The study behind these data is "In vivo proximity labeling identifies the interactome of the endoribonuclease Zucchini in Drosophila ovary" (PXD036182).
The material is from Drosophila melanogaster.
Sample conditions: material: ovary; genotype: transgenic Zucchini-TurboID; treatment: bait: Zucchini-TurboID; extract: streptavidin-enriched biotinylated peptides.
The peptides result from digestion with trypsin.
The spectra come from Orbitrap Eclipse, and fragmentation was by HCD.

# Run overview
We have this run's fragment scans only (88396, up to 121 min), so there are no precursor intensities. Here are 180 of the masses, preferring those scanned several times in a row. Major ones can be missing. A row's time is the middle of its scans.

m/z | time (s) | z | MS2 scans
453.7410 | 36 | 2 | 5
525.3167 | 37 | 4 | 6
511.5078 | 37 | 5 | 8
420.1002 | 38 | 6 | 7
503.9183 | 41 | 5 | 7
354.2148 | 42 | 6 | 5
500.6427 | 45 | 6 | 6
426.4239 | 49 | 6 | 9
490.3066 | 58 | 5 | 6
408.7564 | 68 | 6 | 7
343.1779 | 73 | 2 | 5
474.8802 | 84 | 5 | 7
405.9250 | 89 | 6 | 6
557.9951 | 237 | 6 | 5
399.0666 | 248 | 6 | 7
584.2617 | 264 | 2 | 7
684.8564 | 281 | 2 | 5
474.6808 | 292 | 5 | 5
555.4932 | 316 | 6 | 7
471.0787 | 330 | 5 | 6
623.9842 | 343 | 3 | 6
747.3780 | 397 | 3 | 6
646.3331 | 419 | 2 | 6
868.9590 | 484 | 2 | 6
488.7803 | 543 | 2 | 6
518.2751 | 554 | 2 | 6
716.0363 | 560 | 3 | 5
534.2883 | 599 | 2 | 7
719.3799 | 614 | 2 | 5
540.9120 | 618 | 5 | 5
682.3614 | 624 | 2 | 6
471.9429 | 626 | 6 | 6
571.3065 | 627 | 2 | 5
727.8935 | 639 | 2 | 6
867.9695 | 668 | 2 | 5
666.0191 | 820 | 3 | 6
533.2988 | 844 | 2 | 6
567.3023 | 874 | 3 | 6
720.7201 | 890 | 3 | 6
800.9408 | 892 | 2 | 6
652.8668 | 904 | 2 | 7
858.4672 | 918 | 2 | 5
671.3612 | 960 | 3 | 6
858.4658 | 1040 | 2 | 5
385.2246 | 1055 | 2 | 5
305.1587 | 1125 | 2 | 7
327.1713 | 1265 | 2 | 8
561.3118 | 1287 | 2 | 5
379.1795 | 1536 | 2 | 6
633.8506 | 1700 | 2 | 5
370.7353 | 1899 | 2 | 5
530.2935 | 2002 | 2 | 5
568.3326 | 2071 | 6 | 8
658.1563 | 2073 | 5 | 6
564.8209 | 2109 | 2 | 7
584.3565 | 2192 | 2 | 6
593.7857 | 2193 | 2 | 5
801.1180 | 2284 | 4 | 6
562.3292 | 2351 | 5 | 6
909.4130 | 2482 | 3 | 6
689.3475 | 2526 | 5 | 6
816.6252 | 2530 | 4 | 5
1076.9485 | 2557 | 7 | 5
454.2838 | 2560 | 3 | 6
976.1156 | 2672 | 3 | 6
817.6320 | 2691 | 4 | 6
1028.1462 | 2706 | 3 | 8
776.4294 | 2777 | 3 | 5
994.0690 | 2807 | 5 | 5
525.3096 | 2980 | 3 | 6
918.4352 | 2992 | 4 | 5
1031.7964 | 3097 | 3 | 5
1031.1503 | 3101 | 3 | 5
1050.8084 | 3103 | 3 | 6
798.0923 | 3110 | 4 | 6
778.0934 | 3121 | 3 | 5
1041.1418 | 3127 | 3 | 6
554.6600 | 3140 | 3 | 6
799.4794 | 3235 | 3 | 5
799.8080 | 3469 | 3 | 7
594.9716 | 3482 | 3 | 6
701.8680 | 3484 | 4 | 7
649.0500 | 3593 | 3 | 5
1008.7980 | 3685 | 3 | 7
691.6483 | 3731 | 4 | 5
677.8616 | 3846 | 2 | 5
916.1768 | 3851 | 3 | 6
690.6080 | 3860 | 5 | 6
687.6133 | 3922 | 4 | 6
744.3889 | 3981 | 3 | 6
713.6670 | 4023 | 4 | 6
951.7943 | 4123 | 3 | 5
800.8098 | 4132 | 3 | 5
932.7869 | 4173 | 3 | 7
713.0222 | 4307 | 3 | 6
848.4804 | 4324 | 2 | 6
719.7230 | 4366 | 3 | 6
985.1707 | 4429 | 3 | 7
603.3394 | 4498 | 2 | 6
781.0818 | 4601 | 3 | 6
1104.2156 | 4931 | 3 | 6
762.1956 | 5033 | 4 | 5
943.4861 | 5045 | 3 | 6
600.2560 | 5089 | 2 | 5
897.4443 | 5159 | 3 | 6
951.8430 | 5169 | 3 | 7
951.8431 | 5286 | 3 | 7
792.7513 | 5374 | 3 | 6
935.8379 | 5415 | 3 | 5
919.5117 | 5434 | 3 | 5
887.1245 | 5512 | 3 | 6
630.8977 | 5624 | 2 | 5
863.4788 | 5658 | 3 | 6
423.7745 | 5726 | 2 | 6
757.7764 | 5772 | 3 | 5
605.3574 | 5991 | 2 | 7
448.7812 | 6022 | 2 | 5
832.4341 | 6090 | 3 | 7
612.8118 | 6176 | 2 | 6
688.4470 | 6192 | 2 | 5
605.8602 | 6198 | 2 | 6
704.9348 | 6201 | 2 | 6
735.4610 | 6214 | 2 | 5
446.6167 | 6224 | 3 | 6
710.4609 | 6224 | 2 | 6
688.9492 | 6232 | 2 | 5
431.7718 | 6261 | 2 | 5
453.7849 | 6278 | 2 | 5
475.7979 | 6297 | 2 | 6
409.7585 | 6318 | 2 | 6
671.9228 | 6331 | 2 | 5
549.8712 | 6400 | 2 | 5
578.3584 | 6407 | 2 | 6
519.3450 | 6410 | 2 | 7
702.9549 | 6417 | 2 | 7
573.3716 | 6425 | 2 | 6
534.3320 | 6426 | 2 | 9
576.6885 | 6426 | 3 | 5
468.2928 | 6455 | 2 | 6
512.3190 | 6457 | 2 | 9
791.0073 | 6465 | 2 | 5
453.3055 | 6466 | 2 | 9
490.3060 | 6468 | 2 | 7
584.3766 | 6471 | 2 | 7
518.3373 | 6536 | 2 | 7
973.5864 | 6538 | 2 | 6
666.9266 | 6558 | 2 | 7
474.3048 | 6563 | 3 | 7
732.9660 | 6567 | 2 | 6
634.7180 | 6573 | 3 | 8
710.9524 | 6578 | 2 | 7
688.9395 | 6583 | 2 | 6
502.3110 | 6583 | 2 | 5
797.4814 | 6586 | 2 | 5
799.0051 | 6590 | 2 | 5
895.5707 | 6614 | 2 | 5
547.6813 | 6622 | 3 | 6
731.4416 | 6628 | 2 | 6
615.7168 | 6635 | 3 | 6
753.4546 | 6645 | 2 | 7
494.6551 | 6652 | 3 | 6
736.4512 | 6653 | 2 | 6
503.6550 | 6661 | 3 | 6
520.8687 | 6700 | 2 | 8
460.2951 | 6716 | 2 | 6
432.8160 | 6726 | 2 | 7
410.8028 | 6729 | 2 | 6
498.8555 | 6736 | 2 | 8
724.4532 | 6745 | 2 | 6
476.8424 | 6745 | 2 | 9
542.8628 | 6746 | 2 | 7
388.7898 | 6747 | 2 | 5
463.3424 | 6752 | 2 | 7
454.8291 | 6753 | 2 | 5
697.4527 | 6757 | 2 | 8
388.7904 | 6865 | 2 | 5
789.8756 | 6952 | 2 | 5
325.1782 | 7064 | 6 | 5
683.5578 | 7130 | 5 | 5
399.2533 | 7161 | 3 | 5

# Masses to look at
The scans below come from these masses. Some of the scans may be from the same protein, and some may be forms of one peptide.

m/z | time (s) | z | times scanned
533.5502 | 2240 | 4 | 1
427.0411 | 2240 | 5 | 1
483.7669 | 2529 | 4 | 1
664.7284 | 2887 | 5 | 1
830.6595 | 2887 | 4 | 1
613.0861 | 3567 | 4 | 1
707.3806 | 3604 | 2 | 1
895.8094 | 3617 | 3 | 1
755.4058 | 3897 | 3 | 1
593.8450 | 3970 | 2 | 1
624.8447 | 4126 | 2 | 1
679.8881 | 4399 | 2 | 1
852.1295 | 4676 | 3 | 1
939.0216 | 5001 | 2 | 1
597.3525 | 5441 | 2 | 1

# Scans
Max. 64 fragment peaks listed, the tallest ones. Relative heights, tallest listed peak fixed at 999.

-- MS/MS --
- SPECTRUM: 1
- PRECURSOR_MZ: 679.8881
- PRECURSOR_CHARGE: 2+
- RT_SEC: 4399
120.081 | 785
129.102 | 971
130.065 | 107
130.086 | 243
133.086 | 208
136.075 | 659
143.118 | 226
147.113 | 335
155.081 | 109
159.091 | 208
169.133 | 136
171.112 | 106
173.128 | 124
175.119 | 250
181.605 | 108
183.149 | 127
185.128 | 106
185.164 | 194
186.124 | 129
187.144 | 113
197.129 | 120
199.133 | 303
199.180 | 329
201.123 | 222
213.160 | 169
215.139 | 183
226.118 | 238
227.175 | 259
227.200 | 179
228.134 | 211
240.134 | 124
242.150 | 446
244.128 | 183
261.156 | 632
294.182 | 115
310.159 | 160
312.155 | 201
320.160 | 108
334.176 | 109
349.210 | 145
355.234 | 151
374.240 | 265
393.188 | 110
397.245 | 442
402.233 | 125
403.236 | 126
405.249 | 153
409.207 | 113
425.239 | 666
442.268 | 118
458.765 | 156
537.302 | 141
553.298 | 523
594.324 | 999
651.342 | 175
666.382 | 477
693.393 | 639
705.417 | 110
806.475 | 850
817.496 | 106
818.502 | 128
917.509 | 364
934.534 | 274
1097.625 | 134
Peptide candidates:
1. [-17.0265]-QSLLQLVGYINK	0.99
Protein: Nuclear pore complex protein Nup160 homolog (Nup160, Q9VKJ3)
Identified fragments: {"y1-H2O": 129.102, "y1-NH3": 130.086, "imm Y": 136.075, "y1": 147.113, "internal SL-CO": 173.128, "internal LV-CO": 185.164, "internal LL-CO": 199.180, "internal SL": 201.123, "internal LV": 213.160, "internal LL": 227.175, "internal IN": 228.134, "internal LQ": 242.150, "y2-NH3": 244.128, "y2": 261.156, "b3": 312.155, "internal VGY": 320.160, "internal GYI": 334.176, "internal LLQ": 355.234, "y3": 374.240, "a4": 397.245, "b4": 425.239, "internal SLLQ": 442.268, "y4": 537.302, "b5": 553.298, "y5": 594.324, "b6": 666.382, "y6": 693.393, "y7": 806.475, "y8-NH3": 917.509, "y8": 934.534}

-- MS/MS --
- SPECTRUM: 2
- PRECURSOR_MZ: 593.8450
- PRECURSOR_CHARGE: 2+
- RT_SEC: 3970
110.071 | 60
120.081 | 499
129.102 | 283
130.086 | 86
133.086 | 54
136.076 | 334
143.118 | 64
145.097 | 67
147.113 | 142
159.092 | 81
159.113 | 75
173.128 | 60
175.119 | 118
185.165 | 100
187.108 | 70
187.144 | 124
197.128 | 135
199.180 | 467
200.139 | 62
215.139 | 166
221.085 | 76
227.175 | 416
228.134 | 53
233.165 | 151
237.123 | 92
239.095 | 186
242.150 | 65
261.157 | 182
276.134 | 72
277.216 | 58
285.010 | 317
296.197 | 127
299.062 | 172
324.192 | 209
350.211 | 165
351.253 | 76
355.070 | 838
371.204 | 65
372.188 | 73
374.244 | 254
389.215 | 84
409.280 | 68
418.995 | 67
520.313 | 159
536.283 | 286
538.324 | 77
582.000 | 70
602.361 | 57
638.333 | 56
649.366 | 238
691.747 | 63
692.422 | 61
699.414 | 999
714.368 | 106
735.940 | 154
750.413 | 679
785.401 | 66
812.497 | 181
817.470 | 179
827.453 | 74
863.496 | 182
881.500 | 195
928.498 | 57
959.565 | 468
Peptide candidates:
1. [-17.0265]-QLVITLFQNK	0.99
Protein: Nuclear pore complex protein Nup160 homolog (Nup160, Q9VKJ3)
Identified fragments: {"imm F": 120.081, "y1-H2O": 129.102, "y1-NH3": 130.086, "y1": 147.113, "a2": 197.128, "y2": 261.157, "a3": 296.197, "b3": 324.192, "y3-H2O": 371.204, "y3-NH3": 372.188, "y3": 389.215, "b5-H2O": 520.313, "y4": 536.283, "b5": 538.324, "y5": 649.366, "y6": 750.413, "y7": 863.496}
Probable second peptide in the scan: LIFLPSILNR/2 at m/z 593.37, with y1 175.119, b2 227.175, b3 374.244, y5 602.361, y6 699.414, y7 812.497, y8 959.565

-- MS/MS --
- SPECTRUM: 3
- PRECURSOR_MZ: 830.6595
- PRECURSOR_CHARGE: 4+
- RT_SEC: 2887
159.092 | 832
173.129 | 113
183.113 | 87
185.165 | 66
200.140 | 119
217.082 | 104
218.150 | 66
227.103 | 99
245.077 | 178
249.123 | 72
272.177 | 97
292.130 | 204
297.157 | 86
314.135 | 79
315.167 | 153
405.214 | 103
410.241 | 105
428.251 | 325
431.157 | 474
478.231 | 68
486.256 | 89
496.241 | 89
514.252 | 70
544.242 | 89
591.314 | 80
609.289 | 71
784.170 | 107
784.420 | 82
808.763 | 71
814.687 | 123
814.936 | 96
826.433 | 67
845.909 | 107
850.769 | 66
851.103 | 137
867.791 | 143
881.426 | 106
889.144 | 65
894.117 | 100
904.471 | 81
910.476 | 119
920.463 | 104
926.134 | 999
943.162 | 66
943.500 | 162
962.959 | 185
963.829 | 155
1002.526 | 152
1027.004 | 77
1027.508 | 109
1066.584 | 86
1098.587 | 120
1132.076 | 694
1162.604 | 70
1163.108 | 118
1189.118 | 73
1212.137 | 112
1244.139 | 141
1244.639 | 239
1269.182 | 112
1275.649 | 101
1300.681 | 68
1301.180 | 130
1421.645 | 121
Peptide candidates:
1. DEWLPESSLPIKYAGLSTC[+57.0215]FRQEVGSHGR	0.90
Protein: serine--tRNA ligase (SerRS, Q9VQL1)
Identified fragments: {"imm W": 159.092, "a2": 217.082, "internal PE": 227.103, "b2": 245.077, "internal YAG": 292.130, "internal PES": 314.135, "internal YAGL": 405.214, "b3": 431.157, "internal PESSL": 514.252, "b4": 544.242, "y15++": 845.909, "y23+++": 850.769, "y23+++ isotope": 851.103, "y16++": 881.426, "y25+++": 926.134, "y17++": 962.959, "y26+++": 963.829, "y18++": 1027.004, "y18++ isotope": 1027.508, "y20++": 1132.076, "y23++": 1275.649}

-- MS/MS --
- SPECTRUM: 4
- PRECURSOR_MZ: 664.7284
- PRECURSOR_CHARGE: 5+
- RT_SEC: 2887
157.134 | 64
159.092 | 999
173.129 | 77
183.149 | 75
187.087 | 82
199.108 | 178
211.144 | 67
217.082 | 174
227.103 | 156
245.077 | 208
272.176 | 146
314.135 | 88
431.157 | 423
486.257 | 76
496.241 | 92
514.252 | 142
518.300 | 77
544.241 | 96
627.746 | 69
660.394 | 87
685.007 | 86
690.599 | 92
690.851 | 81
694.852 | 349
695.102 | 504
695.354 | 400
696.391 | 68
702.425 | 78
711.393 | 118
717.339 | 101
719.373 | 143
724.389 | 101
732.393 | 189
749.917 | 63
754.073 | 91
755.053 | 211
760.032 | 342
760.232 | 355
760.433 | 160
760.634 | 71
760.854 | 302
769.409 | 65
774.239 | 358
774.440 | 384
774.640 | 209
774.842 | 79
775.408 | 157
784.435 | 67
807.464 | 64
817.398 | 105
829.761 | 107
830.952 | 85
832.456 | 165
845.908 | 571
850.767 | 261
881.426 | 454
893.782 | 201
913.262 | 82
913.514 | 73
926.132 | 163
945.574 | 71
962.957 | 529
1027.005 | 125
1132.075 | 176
Same neutral mass as scan 3, at another charge and at about the same time. The peaks in common include that scan's b4, y15++, y16++, y17++, y18++, y20++, y23+++ and y25+++.
Peptide candidates:
1. DEWLPESSLPIKYAGLSTC[+57.0215]FRQEVGSHGR	0.90
Protein: serine--tRNA ligase (SerRS, Q9VQL1)
Identified fragments: {"imm W": 159.092, "internal LP-CO": 183.149, "internal PE-CO": 199.108, "internal LP": 211.144, "a2": 217.082, "internal PE": 227.103, "b2": 245.077, "internal PES": 314.135, "b3": 431.157, "internal PESSL": 514.252, "b4": 544.241, "y18+++": 685.007, "y12++": 717.339, "y20+++": 755.053, "y13++": 760.854, "y14++": 817.398, "y15++": 845.908, "y23+++": 850.767, "y16++": 881.426, "y24+++": 893.782, "y25+++": 926.132, "y17++": 962.957, "y18++": 1027.005, "y20++": 1132.075}

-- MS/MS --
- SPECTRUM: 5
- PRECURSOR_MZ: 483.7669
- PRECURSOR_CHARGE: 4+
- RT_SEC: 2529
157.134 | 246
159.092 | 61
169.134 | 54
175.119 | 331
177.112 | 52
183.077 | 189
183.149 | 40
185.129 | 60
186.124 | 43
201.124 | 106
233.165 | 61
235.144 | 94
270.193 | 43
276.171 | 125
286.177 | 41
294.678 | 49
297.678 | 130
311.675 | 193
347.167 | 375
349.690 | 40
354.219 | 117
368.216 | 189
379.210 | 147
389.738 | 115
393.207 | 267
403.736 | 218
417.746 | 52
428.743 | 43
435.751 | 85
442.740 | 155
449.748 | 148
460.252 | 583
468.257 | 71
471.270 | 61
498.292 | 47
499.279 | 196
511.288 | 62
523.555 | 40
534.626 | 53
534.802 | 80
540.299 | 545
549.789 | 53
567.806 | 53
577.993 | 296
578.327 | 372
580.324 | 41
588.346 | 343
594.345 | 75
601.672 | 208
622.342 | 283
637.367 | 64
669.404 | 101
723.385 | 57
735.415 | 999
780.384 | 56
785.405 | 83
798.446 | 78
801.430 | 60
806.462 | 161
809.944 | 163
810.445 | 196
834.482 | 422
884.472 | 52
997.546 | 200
Peptide candidates:
1. [+42.0106]-SAISGRALHYVFKIGDR	0.99
Protein: LD36566p (CG1532, Q7K0S8)
Identified fragments: {"internal AI-CO": 157.134, "y1": 175.119, "b2-H2O": 183.077, "internal AI": 185.129, "internal IS": 201.124, "internal FK": 276.171, "a3": 286.177, "y5++": 294.678, "y3": 347.167, "y6++": 368.216, "y7++": 417.746, "y4": 460.252, "b9++": 468.257, "y8++": 499.279, "y13+++": 511.288, "y14+++": 540.299, "b10++": 549.789, "y9++": 567.806, "y15+++": 577.993, "y15+++ isotope": 578.327, "y5": 588.346, "y16+++": 601.672, "y6": 735.415, "b8": 798.446, "y14-NH3++": 801.430, "y14++": 809.944, "y14++ isotope": 810.445, "y7": 834.482, "y8": 997.546}

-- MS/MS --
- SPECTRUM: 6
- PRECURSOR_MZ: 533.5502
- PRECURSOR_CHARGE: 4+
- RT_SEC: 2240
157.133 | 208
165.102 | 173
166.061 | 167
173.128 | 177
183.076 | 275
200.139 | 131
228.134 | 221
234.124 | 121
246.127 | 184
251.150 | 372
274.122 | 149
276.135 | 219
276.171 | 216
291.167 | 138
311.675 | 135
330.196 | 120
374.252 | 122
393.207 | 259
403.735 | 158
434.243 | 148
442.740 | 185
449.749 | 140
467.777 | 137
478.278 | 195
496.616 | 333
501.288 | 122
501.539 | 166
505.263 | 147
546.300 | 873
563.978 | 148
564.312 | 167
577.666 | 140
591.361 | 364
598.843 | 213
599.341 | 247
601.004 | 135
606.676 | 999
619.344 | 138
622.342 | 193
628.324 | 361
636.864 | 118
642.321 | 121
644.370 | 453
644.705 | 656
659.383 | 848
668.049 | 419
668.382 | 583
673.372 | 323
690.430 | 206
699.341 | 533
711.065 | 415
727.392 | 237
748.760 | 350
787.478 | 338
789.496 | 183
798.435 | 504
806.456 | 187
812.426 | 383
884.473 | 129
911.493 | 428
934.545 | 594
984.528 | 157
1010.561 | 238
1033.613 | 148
Compared with scan 5, the neutral mass is about 199.13 Da heavier. Shifted by that mass: that scan's y1 to 374.252 (y3 here), y3 to 546.300 (y5 here), y4 to 659.383 (y6 here), y5 to 787.478 (y7 here), y6 to 934.545 (y8 here).
Peptide candidates:
1. [+42.0106]-SAISGRALHYVFKIGDRAK	0.99
Protein: LD36566p (CG1532, Q7K0S8)
Identified fragments: {"b2-H2O": 183.076, "y2-H2O": 200.139, "y6++": 330.196, "y3": 374.252, "y8++": 467.777, "y18++++": 501.288, "y18++++ isotope": 501.539, "y5": 546.300, "y15+++": 577.666, "y10++": 598.843, "y10++ isotope": 599.341, "y16+++": 606.676, "y17+++": 644.370, "y17+++ isotope": 644.705, "y6": 659.383, "y18+++": 668.049, "y18+++ isotope": 668.382, "parent+++": 711.065, "y7": 787.478, "y8": 934.545, "b18-NH3++": 984.528, "y9": 1033.613}

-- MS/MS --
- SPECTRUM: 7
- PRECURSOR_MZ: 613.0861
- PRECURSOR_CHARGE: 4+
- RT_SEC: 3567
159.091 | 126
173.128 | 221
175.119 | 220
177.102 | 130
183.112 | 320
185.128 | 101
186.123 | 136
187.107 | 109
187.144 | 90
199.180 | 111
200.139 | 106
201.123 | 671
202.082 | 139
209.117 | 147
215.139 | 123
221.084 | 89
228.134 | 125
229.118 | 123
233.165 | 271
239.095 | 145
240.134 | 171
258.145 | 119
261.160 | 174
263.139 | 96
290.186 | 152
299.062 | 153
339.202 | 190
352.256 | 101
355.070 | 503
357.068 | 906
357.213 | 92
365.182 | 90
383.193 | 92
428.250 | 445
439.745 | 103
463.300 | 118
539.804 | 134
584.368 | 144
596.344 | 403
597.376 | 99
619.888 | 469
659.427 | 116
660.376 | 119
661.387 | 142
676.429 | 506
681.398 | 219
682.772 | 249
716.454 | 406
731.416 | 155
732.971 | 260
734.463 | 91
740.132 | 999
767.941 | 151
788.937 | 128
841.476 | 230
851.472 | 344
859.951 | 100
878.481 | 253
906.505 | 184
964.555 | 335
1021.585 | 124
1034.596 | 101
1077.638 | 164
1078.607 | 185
Peptide candidates:
1. GKTVLDVGC[+57.0215]GTGILSIFASKAGAAR	0.90
Protein: type I protein arginine methyltransferase (Art3, Q9VFB3)
Identified fragments: {"y1": 175.119, "b2": 186.123, "b7++": 357.213, "y9++": 439.745, "y11++": 539.804, "y12++": 596.344, "y7": 660.376, "y14++": 681.398, "y8": 731.416, "b17++": 859.951, "y9": 878.481, "y11": 1078.607}

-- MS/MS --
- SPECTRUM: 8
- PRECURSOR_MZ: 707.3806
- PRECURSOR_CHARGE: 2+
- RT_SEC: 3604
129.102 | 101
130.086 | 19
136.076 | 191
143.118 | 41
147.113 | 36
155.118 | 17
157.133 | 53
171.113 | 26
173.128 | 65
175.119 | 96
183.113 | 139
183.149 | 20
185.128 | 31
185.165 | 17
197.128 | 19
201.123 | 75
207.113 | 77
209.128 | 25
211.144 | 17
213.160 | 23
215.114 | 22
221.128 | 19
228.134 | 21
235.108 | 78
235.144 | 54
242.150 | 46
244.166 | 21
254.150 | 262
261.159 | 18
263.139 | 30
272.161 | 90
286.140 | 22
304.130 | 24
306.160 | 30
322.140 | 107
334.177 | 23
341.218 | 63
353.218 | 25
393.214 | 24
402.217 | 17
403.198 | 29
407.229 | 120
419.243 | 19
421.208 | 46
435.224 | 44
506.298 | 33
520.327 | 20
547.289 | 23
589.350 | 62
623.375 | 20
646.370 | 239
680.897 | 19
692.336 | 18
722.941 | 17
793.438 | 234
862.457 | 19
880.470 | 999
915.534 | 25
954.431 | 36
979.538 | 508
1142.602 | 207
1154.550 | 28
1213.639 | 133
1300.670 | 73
Peptide candidates:
1. LSAYVSFGGLLMR	0.99
Protein: DNA-directed RNA polymerases I, II, and III subunit RPABC3 (Polr2H, Q9VNZ3)
Identified fragments: {"imm Y": 136.076, "internal GL-CO": 143.118, "internal GL": 171.113, "a2": 173.128, "y1": 175.119, "b2-H2O": 183.113, "b2": 201.123, "internal AY-CO": 207.113, "internal GGL": 228.134, "internal AY": 235.108, "internal YV-CO": 235.144, "a3": 244.166, "b3-H2O": 254.150, "internal YV": 263.139, "b3": 272.161, "internal SAY-H2O": 304.130, "y2": 306.160, "internal SAY": 322.140, "internal AYV": 334.177, "internal GGLL": 341.218, "y3-NH3": 402.217, "a4": 407.229, "y3": 419.243, "internal SAYV": 421.208, "b4": 435.224, "y5": 589.350, "y6": 646.370, "y7": 793.438, "y8-H2O": 862.457, "y8": 880.470, "y9": 979.538, "y10": 1142.602, "y11": 1213.639, "y12": 1300.670}

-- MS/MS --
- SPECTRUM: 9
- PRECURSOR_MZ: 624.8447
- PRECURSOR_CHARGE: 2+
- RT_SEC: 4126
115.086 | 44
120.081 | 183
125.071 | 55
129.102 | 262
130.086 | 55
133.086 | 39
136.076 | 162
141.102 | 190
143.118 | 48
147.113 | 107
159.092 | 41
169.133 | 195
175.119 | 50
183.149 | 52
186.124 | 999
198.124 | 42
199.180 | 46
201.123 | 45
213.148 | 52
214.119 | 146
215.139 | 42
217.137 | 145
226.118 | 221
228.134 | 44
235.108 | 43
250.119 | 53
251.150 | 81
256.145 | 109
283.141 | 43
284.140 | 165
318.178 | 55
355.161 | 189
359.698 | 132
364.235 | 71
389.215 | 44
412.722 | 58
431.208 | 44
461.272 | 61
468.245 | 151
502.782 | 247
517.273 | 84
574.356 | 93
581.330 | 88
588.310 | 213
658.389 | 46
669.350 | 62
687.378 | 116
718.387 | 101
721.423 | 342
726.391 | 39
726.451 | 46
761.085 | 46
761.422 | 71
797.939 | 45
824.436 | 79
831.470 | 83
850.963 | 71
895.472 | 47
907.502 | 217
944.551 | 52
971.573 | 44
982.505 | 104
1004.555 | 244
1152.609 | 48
Peptide candidates:
1. LMPWFLSNLK	0.99
Protein: Nuclear pore complex protein Nup160 homolog (Nup160, Q9VKJ3)
Identified fragments: {"imm F": 120.081, "y1-H2O": 129.102, "y1-NH3": 130.086, "y1": 147.113, "imm W": 159.092, "a2": 217.137, "internal PWF": 431.208, "y4": 461.272, "y8++": 502.782, "y5": 574.356, "y6": 721.423, "y7": 907.502, "y8": 1004.555}

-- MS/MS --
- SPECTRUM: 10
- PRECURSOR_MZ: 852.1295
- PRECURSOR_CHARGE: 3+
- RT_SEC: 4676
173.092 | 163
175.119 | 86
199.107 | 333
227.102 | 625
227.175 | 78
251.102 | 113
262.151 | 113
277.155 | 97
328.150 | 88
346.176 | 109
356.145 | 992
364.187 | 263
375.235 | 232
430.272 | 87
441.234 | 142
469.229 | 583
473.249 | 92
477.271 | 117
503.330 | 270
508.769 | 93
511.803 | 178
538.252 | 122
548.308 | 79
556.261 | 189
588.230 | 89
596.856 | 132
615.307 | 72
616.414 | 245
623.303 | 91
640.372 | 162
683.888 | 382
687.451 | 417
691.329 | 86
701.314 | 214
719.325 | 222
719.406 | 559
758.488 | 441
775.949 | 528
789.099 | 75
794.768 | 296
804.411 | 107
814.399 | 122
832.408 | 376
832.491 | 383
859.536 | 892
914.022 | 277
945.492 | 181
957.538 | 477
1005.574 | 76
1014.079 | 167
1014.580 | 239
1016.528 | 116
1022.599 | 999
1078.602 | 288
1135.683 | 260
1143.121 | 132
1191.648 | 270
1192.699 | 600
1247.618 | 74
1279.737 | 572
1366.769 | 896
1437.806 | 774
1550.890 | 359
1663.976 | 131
Peptide candidates:
1. ATPEELSYLLASSGLYTAALKLSR	0.99
Protein: Nuclear pore complex protein Nup160 homolog (Nup160, Q9VKJ3)
Identified fragments: {"b2": 173.092, "y1": 175.119, "internal TP": 199.107, "internal PE": 227.102, "internal LL": 227.175, "internal SY": 251.102, "y2": 262.151, "internal YL": 277.155, "internal TPE": 328.150, "internal LSY-H2O": 346.176, "internal PEE": 356.145, "internal LSY": 364.187, "y3": 375.235, "y8++": 430.272, "internal PEEL": 469.229, "internal LSYL": 477.271, "y4": 503.330, "y9++": 511.803, "internal PEELS": 556.261, "y11++": 596.856, "y5": 616.414, "b6-H2O": 623.303, "y12++": 640.372, "y13++": 683.888, "y6": 687.451, "internal PEELSY": 719.325, "y14++": 719.406, "y7": 758.488, "y15++": 775.949, "y22+++": 794.768, "y16++": 832.491, "y8": 859.536, "y17++": 914.022, "y18++": 957.538, "y9-NH3": 1005.574, "y19++": 1014.079, "y19++ isotope": 1014.580, "y9": 1022.599, "y20++": 1078.602, "y10": 1135.683, "y21++": 1143.121, "y22++": 1191.648, "y11": 1192.699, "y12": 1279.737, "y13": 1366.769, "y14": 1437.806, "y15": 1550.890, "y16": 1663.976}

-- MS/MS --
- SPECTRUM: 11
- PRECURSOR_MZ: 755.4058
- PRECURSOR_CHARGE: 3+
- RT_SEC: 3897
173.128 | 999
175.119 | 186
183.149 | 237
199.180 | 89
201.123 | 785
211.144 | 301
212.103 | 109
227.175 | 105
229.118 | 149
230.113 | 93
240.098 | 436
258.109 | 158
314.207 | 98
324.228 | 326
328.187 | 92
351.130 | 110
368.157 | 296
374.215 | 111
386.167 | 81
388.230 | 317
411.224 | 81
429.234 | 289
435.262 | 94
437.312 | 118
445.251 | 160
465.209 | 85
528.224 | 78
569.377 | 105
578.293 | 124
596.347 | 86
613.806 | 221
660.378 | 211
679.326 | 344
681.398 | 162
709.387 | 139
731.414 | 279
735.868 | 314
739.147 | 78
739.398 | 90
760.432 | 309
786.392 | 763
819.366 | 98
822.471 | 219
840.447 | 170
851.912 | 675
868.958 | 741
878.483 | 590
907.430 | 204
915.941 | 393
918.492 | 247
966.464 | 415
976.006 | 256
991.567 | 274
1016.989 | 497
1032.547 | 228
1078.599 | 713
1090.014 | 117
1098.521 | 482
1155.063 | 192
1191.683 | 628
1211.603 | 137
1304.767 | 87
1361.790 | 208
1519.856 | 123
Relative to scan 7, the neutral mass is about 185.12 Da lighter. Shared peaks include that scan's y1, y7, y8, y9, y11, y12++ and y14++.
Peptide candidates:
1. TVLDVGC[+57.0215]GTGILSIFASKAGAAR	0.99
Protein: type I protein arginine methyltransferase (Art3, Q9VFB3)
Identified fragments: {"a2": 173.128, "y1": 175.119, "internal IL-CO": 199.180, "b2": 201.123, "internal IL": 227.175, "internal LD": 229.118, "b3": 314.207, "internal VLD": 328.187, "y4": 374.215, "b4-H2O": 411.224, "b4": 429.234, "y5": 445.251, "y12++": 596.347, "y7": 660.378, "y14++": 681.398, "y8": 731.414, "y16++": 760.432, "y17++": 840.447, "y18++": 868.958, "y9": 878.483, "y19++": 918.492, "y20++": 976.006, "y10": 991.567, "y21++": 1032.547, "y11": 1078.599, "y12": 1191.683, "y13": 1304.767, "y14": 1361.790, "y16": 1519.856}
Probable second peptide in the scan: EQQPLLLYTTQMTIMGMHLREDNVR/4 at m/z 755.13, with b2 258.109, b3 386.167, y3 388.230, b6 709.387, b7 822.471

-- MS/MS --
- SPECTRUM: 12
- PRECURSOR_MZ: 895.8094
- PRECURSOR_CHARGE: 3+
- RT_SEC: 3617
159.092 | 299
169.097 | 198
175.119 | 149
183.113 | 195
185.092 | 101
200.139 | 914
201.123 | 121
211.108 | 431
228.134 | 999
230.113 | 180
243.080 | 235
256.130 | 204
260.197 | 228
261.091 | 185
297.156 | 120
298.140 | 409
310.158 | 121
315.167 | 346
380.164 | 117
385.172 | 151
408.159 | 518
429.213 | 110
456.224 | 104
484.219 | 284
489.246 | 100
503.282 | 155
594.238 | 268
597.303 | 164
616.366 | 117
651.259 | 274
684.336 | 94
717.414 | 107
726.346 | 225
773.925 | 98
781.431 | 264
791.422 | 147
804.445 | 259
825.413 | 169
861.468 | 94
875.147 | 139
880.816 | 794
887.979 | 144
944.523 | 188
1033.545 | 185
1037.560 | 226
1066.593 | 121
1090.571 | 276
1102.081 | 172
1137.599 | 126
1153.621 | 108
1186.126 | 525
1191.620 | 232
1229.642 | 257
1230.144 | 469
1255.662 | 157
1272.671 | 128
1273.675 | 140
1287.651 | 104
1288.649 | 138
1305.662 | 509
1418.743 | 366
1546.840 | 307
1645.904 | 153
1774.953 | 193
Peptide candidates:
1. NLSPAEWIEVKINTGTQSTLQDLK	0.99
Protein: Nuclear pore complex protein Nup160 homolog (Nup160, Q9VKJ3)
Identified fragments: {"imm W": 159.092, "internal PA": 169.097, "internal LS-H2O": 183.113, "internal SP": 185.092, "a2": 200.139, "internal LS": 201.123, "b2-NH3": 211.108, "b2": 228.134, "internal TQ": 230.113, "internal SPA": 256.130, "y2": 260.197, "b3-H2O": 297.156, "b3-NH3": 298.140, "b3": 315.167, "internal SPAE": 385.172, "internal EWI": 429.213, "internal PAEW": 484.219, "y4": 503.282, "internal PAEWI": 597.303, "y5": 616.366, "y6": 717.414, "internal PAEWIE": 726.346, "y14++": 773.925, "y7": 804.445, "y16++": 887.979, "y17++": 944.523, "y9": 1033.545, "y18++": 1037.560, "y10": 1090.571, "y19++": 1102.081, "y20++": 1137.599, "y21++": 1186.126, "y11": 1191.620, "y22++": 1229.642, "y22++ isotope": 1230.144, "y12-H2O": 1287.651, "y12-H2O isotope": 1288.649, "y12": 1305.662, "y13": 1418.743, "y14": 1546.840, "y15": 1645.904, "y16": 1774.953}

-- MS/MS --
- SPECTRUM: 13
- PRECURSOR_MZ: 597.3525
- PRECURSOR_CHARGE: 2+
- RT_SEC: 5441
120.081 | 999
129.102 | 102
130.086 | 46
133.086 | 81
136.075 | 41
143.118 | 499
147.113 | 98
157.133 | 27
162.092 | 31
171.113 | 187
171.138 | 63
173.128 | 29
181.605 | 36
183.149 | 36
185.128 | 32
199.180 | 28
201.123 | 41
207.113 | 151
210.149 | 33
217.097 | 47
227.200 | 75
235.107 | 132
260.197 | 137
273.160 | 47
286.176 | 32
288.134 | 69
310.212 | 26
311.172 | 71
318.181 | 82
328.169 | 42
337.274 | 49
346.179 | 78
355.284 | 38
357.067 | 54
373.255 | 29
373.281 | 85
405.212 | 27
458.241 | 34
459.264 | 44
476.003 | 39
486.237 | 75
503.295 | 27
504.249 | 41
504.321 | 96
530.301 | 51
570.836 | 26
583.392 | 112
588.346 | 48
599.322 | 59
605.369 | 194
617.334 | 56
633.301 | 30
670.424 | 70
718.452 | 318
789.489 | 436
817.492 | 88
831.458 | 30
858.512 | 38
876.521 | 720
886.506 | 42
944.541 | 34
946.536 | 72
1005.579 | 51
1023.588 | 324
Peptide candidates:
1. GLFSALTMLLK	0.99
Protein: Nuclear pore complex protein Nup160 homolog (Nup160, Q9VKJ3)
Identified fragments: {"imm F": 120.081, "y1-H2O": 129.102, "y1-NH3": 130.086, "a2": 143.118, "y1": 147.113, "internal AL-CO": 157.133, "b2": 171.113, "internal AL": 185.128, "internal FS-CO": 207.113, "internal FS-H2O": 217.097, "internal FS": 235.107, "y2": 260.197, "internal ALT": 286.176, "b3": 318.181, "internal LTM-H2O": 328.169, "internal LTM": 346.179, "y3": 373.281, "b4": 405.212, "b5-H2O": 458.241, "internal LTML": 459.264, "y9-H2O++": 503.295, "y4": 504.321, "parent-H2O++": 588.346, "y5": 605.369, "y6": 718.452, "y7": 789.489, "y8-H2O": 858.512, "y8": 876.521, "y9-H2O": 1005.579, "y9": 1023.588}

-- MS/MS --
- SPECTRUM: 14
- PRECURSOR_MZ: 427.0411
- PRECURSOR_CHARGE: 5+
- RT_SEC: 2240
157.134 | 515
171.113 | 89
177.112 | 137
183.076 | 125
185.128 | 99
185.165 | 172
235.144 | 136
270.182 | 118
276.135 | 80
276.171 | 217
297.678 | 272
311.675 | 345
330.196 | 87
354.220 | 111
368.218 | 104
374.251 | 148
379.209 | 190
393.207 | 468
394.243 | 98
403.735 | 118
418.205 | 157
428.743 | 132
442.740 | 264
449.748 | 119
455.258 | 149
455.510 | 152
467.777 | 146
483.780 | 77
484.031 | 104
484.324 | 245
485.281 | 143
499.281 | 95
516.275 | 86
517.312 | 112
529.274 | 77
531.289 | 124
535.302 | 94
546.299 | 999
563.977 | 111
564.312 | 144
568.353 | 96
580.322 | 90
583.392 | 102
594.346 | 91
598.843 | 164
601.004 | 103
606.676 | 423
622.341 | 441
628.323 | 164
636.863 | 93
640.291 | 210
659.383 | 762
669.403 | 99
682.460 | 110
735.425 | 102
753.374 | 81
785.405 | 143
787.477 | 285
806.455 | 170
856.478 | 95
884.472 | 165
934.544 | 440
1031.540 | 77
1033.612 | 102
Same neutral mass as scan 6, in a different charge state and at about the same time. Shared peaks include that scan's y6, y6++, y7, y8, y8++, y9, y10++ and y16+++.
Peptide candidates:
1. [+42.0106]-SAISGRALHYVFKIGDRAK	0.90
Protein: LD36566p (CG1532, Q7K0S8)
Identified fragments: {"b2-H2O": 183.076, "y6++": 330.196, "y3": 374.251, "y7++": 394.243, "y8++": 467.777, "y9++": 517.312, "y5-NH3": 529.274, "y5": 546.299, "y10++": 598.843, "y16+++": 606.676, "y6": 659.383, "y7": 787.477, "y8": 934.544, "y9": 1033.612}

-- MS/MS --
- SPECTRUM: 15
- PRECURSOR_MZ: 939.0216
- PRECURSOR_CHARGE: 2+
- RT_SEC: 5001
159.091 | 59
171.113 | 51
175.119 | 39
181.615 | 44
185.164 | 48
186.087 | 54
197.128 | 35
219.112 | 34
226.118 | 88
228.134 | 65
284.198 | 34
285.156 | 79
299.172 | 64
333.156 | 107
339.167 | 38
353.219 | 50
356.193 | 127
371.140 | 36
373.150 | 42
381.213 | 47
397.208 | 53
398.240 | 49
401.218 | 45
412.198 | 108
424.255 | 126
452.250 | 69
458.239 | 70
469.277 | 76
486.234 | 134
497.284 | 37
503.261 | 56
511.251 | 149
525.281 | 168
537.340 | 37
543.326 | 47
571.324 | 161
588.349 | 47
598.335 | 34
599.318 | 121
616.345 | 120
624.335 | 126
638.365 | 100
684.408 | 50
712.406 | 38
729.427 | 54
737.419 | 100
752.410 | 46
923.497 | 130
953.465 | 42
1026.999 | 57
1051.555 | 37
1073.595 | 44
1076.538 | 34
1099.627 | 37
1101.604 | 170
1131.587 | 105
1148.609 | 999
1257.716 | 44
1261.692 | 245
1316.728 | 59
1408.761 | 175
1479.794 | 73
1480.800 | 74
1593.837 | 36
Peptide candidates:
1. LGLNAFLPQWLINSYK	0.99
Protein: Nuclear pore complex protein Nup160 homolog (Nup160, Q9VKJ3)
Identified fragments: {"imm W": 159.091, "b2": 171.113, "internal NA": 186.087, "internal AF": 219.112, "internal PQ": 226.118, "internal LN": 228.134, "b3": 284.198, "internal GLN": 285.156, "internal LNA": 299.172, "internal NAF": 333.156, "internal GLNA": 356.193, "b4-NH3": 381.213, "y3": 397.208, "b4": 398.240, "internal PQW": 412.198, "b5-NH3": 452.250, "b5": 469.277, "y4": 511.251, "internal LPQW": 525.281, "a6": 588.349, "b6-H2O": 598.335, "b6-NH3": 599.318, "b6": 616.345, "y5": 624.335, "internal PQWLI": 638.365, "b7-NH3": 712.406, "b7": 729.427, "y6": 737.419, "internal PQWLIN": 752.410, "y7": 923.497, "y8": 1051.555, "y9-NH3": 1131.587, "y9": 1148.609, "y10": 1261.692, "y11": 1408.761, "y12": 1479.794, "y12 isotope": 1480.800, "y13": 1593.837}

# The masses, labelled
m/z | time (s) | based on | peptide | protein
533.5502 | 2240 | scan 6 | [+42.0106]-SAISGRALHYVFKIGDRAK | LD36566p (Q7K0S8)
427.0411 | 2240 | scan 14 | [+42.0106]-SAISGRALHYVFKIGDRAK | LD36566p (Q7K0S8)
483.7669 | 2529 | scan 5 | [+42.0106]-SAISGRALHYVFKIGDR | LD36566p (Q7K0S8)
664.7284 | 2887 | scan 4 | DEWLPESSLPIKYAGLSTC[+57.0215]FRQEVGSHGR | SerRS
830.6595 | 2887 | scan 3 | DEWLPESSLPIKYAGLSTC[+57.0215]FRQEVGSHGR | SerRS
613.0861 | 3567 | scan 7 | GKTVLDVGC[+57.0215]GTGILSIFASKAGAAR | Art3
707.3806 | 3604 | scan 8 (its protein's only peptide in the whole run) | LSAYVSFGGLLMR | Polr2H (rests on one peptide)
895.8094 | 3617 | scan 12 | NLSPAEWIEVKINTGTQSTLQDLK | Nup160
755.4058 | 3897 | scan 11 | TVLDVGC[+57.0215]GTGILSIFASKAGAAR | Art3
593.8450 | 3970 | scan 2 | [-17.0265]-QLVITLFQNK | Nup160
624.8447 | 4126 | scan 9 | LMPWFLSNLK | Nup160
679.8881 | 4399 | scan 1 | [-17.0265]-QSLLQLVGYINK | Nup160
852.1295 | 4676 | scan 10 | ATPEELSYLLASSGLYTAALKLSR | Nup160
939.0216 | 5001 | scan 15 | LGLNAFLPQWLINSYK | Nup160
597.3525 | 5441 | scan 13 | GLFSALTMLLK | Nup160

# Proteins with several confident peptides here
- Scans 1, 2, 9, 10, 12, 13 and 15: 7 peptides of Nuclear pore complex protein Nup160 homolog (Nup160, Q9VKJ3). These scans cover residues 19-42, 218-227, 783-793, 808-819, 1005-1014, 1178-1201 and 1279-1294 of its 1411 residues.
- Scans 5, 6 and 14: 2 peptides of LD36566p (CG1532, Q7K0S8). These scans cover residues 7-25 of its 293 residues.
- Scans 7 and 11: 2 peptides of type I protein arginine methyltransferase (Art3, Q9VFB3). These scans cover residues 244-268 of its 516 residues.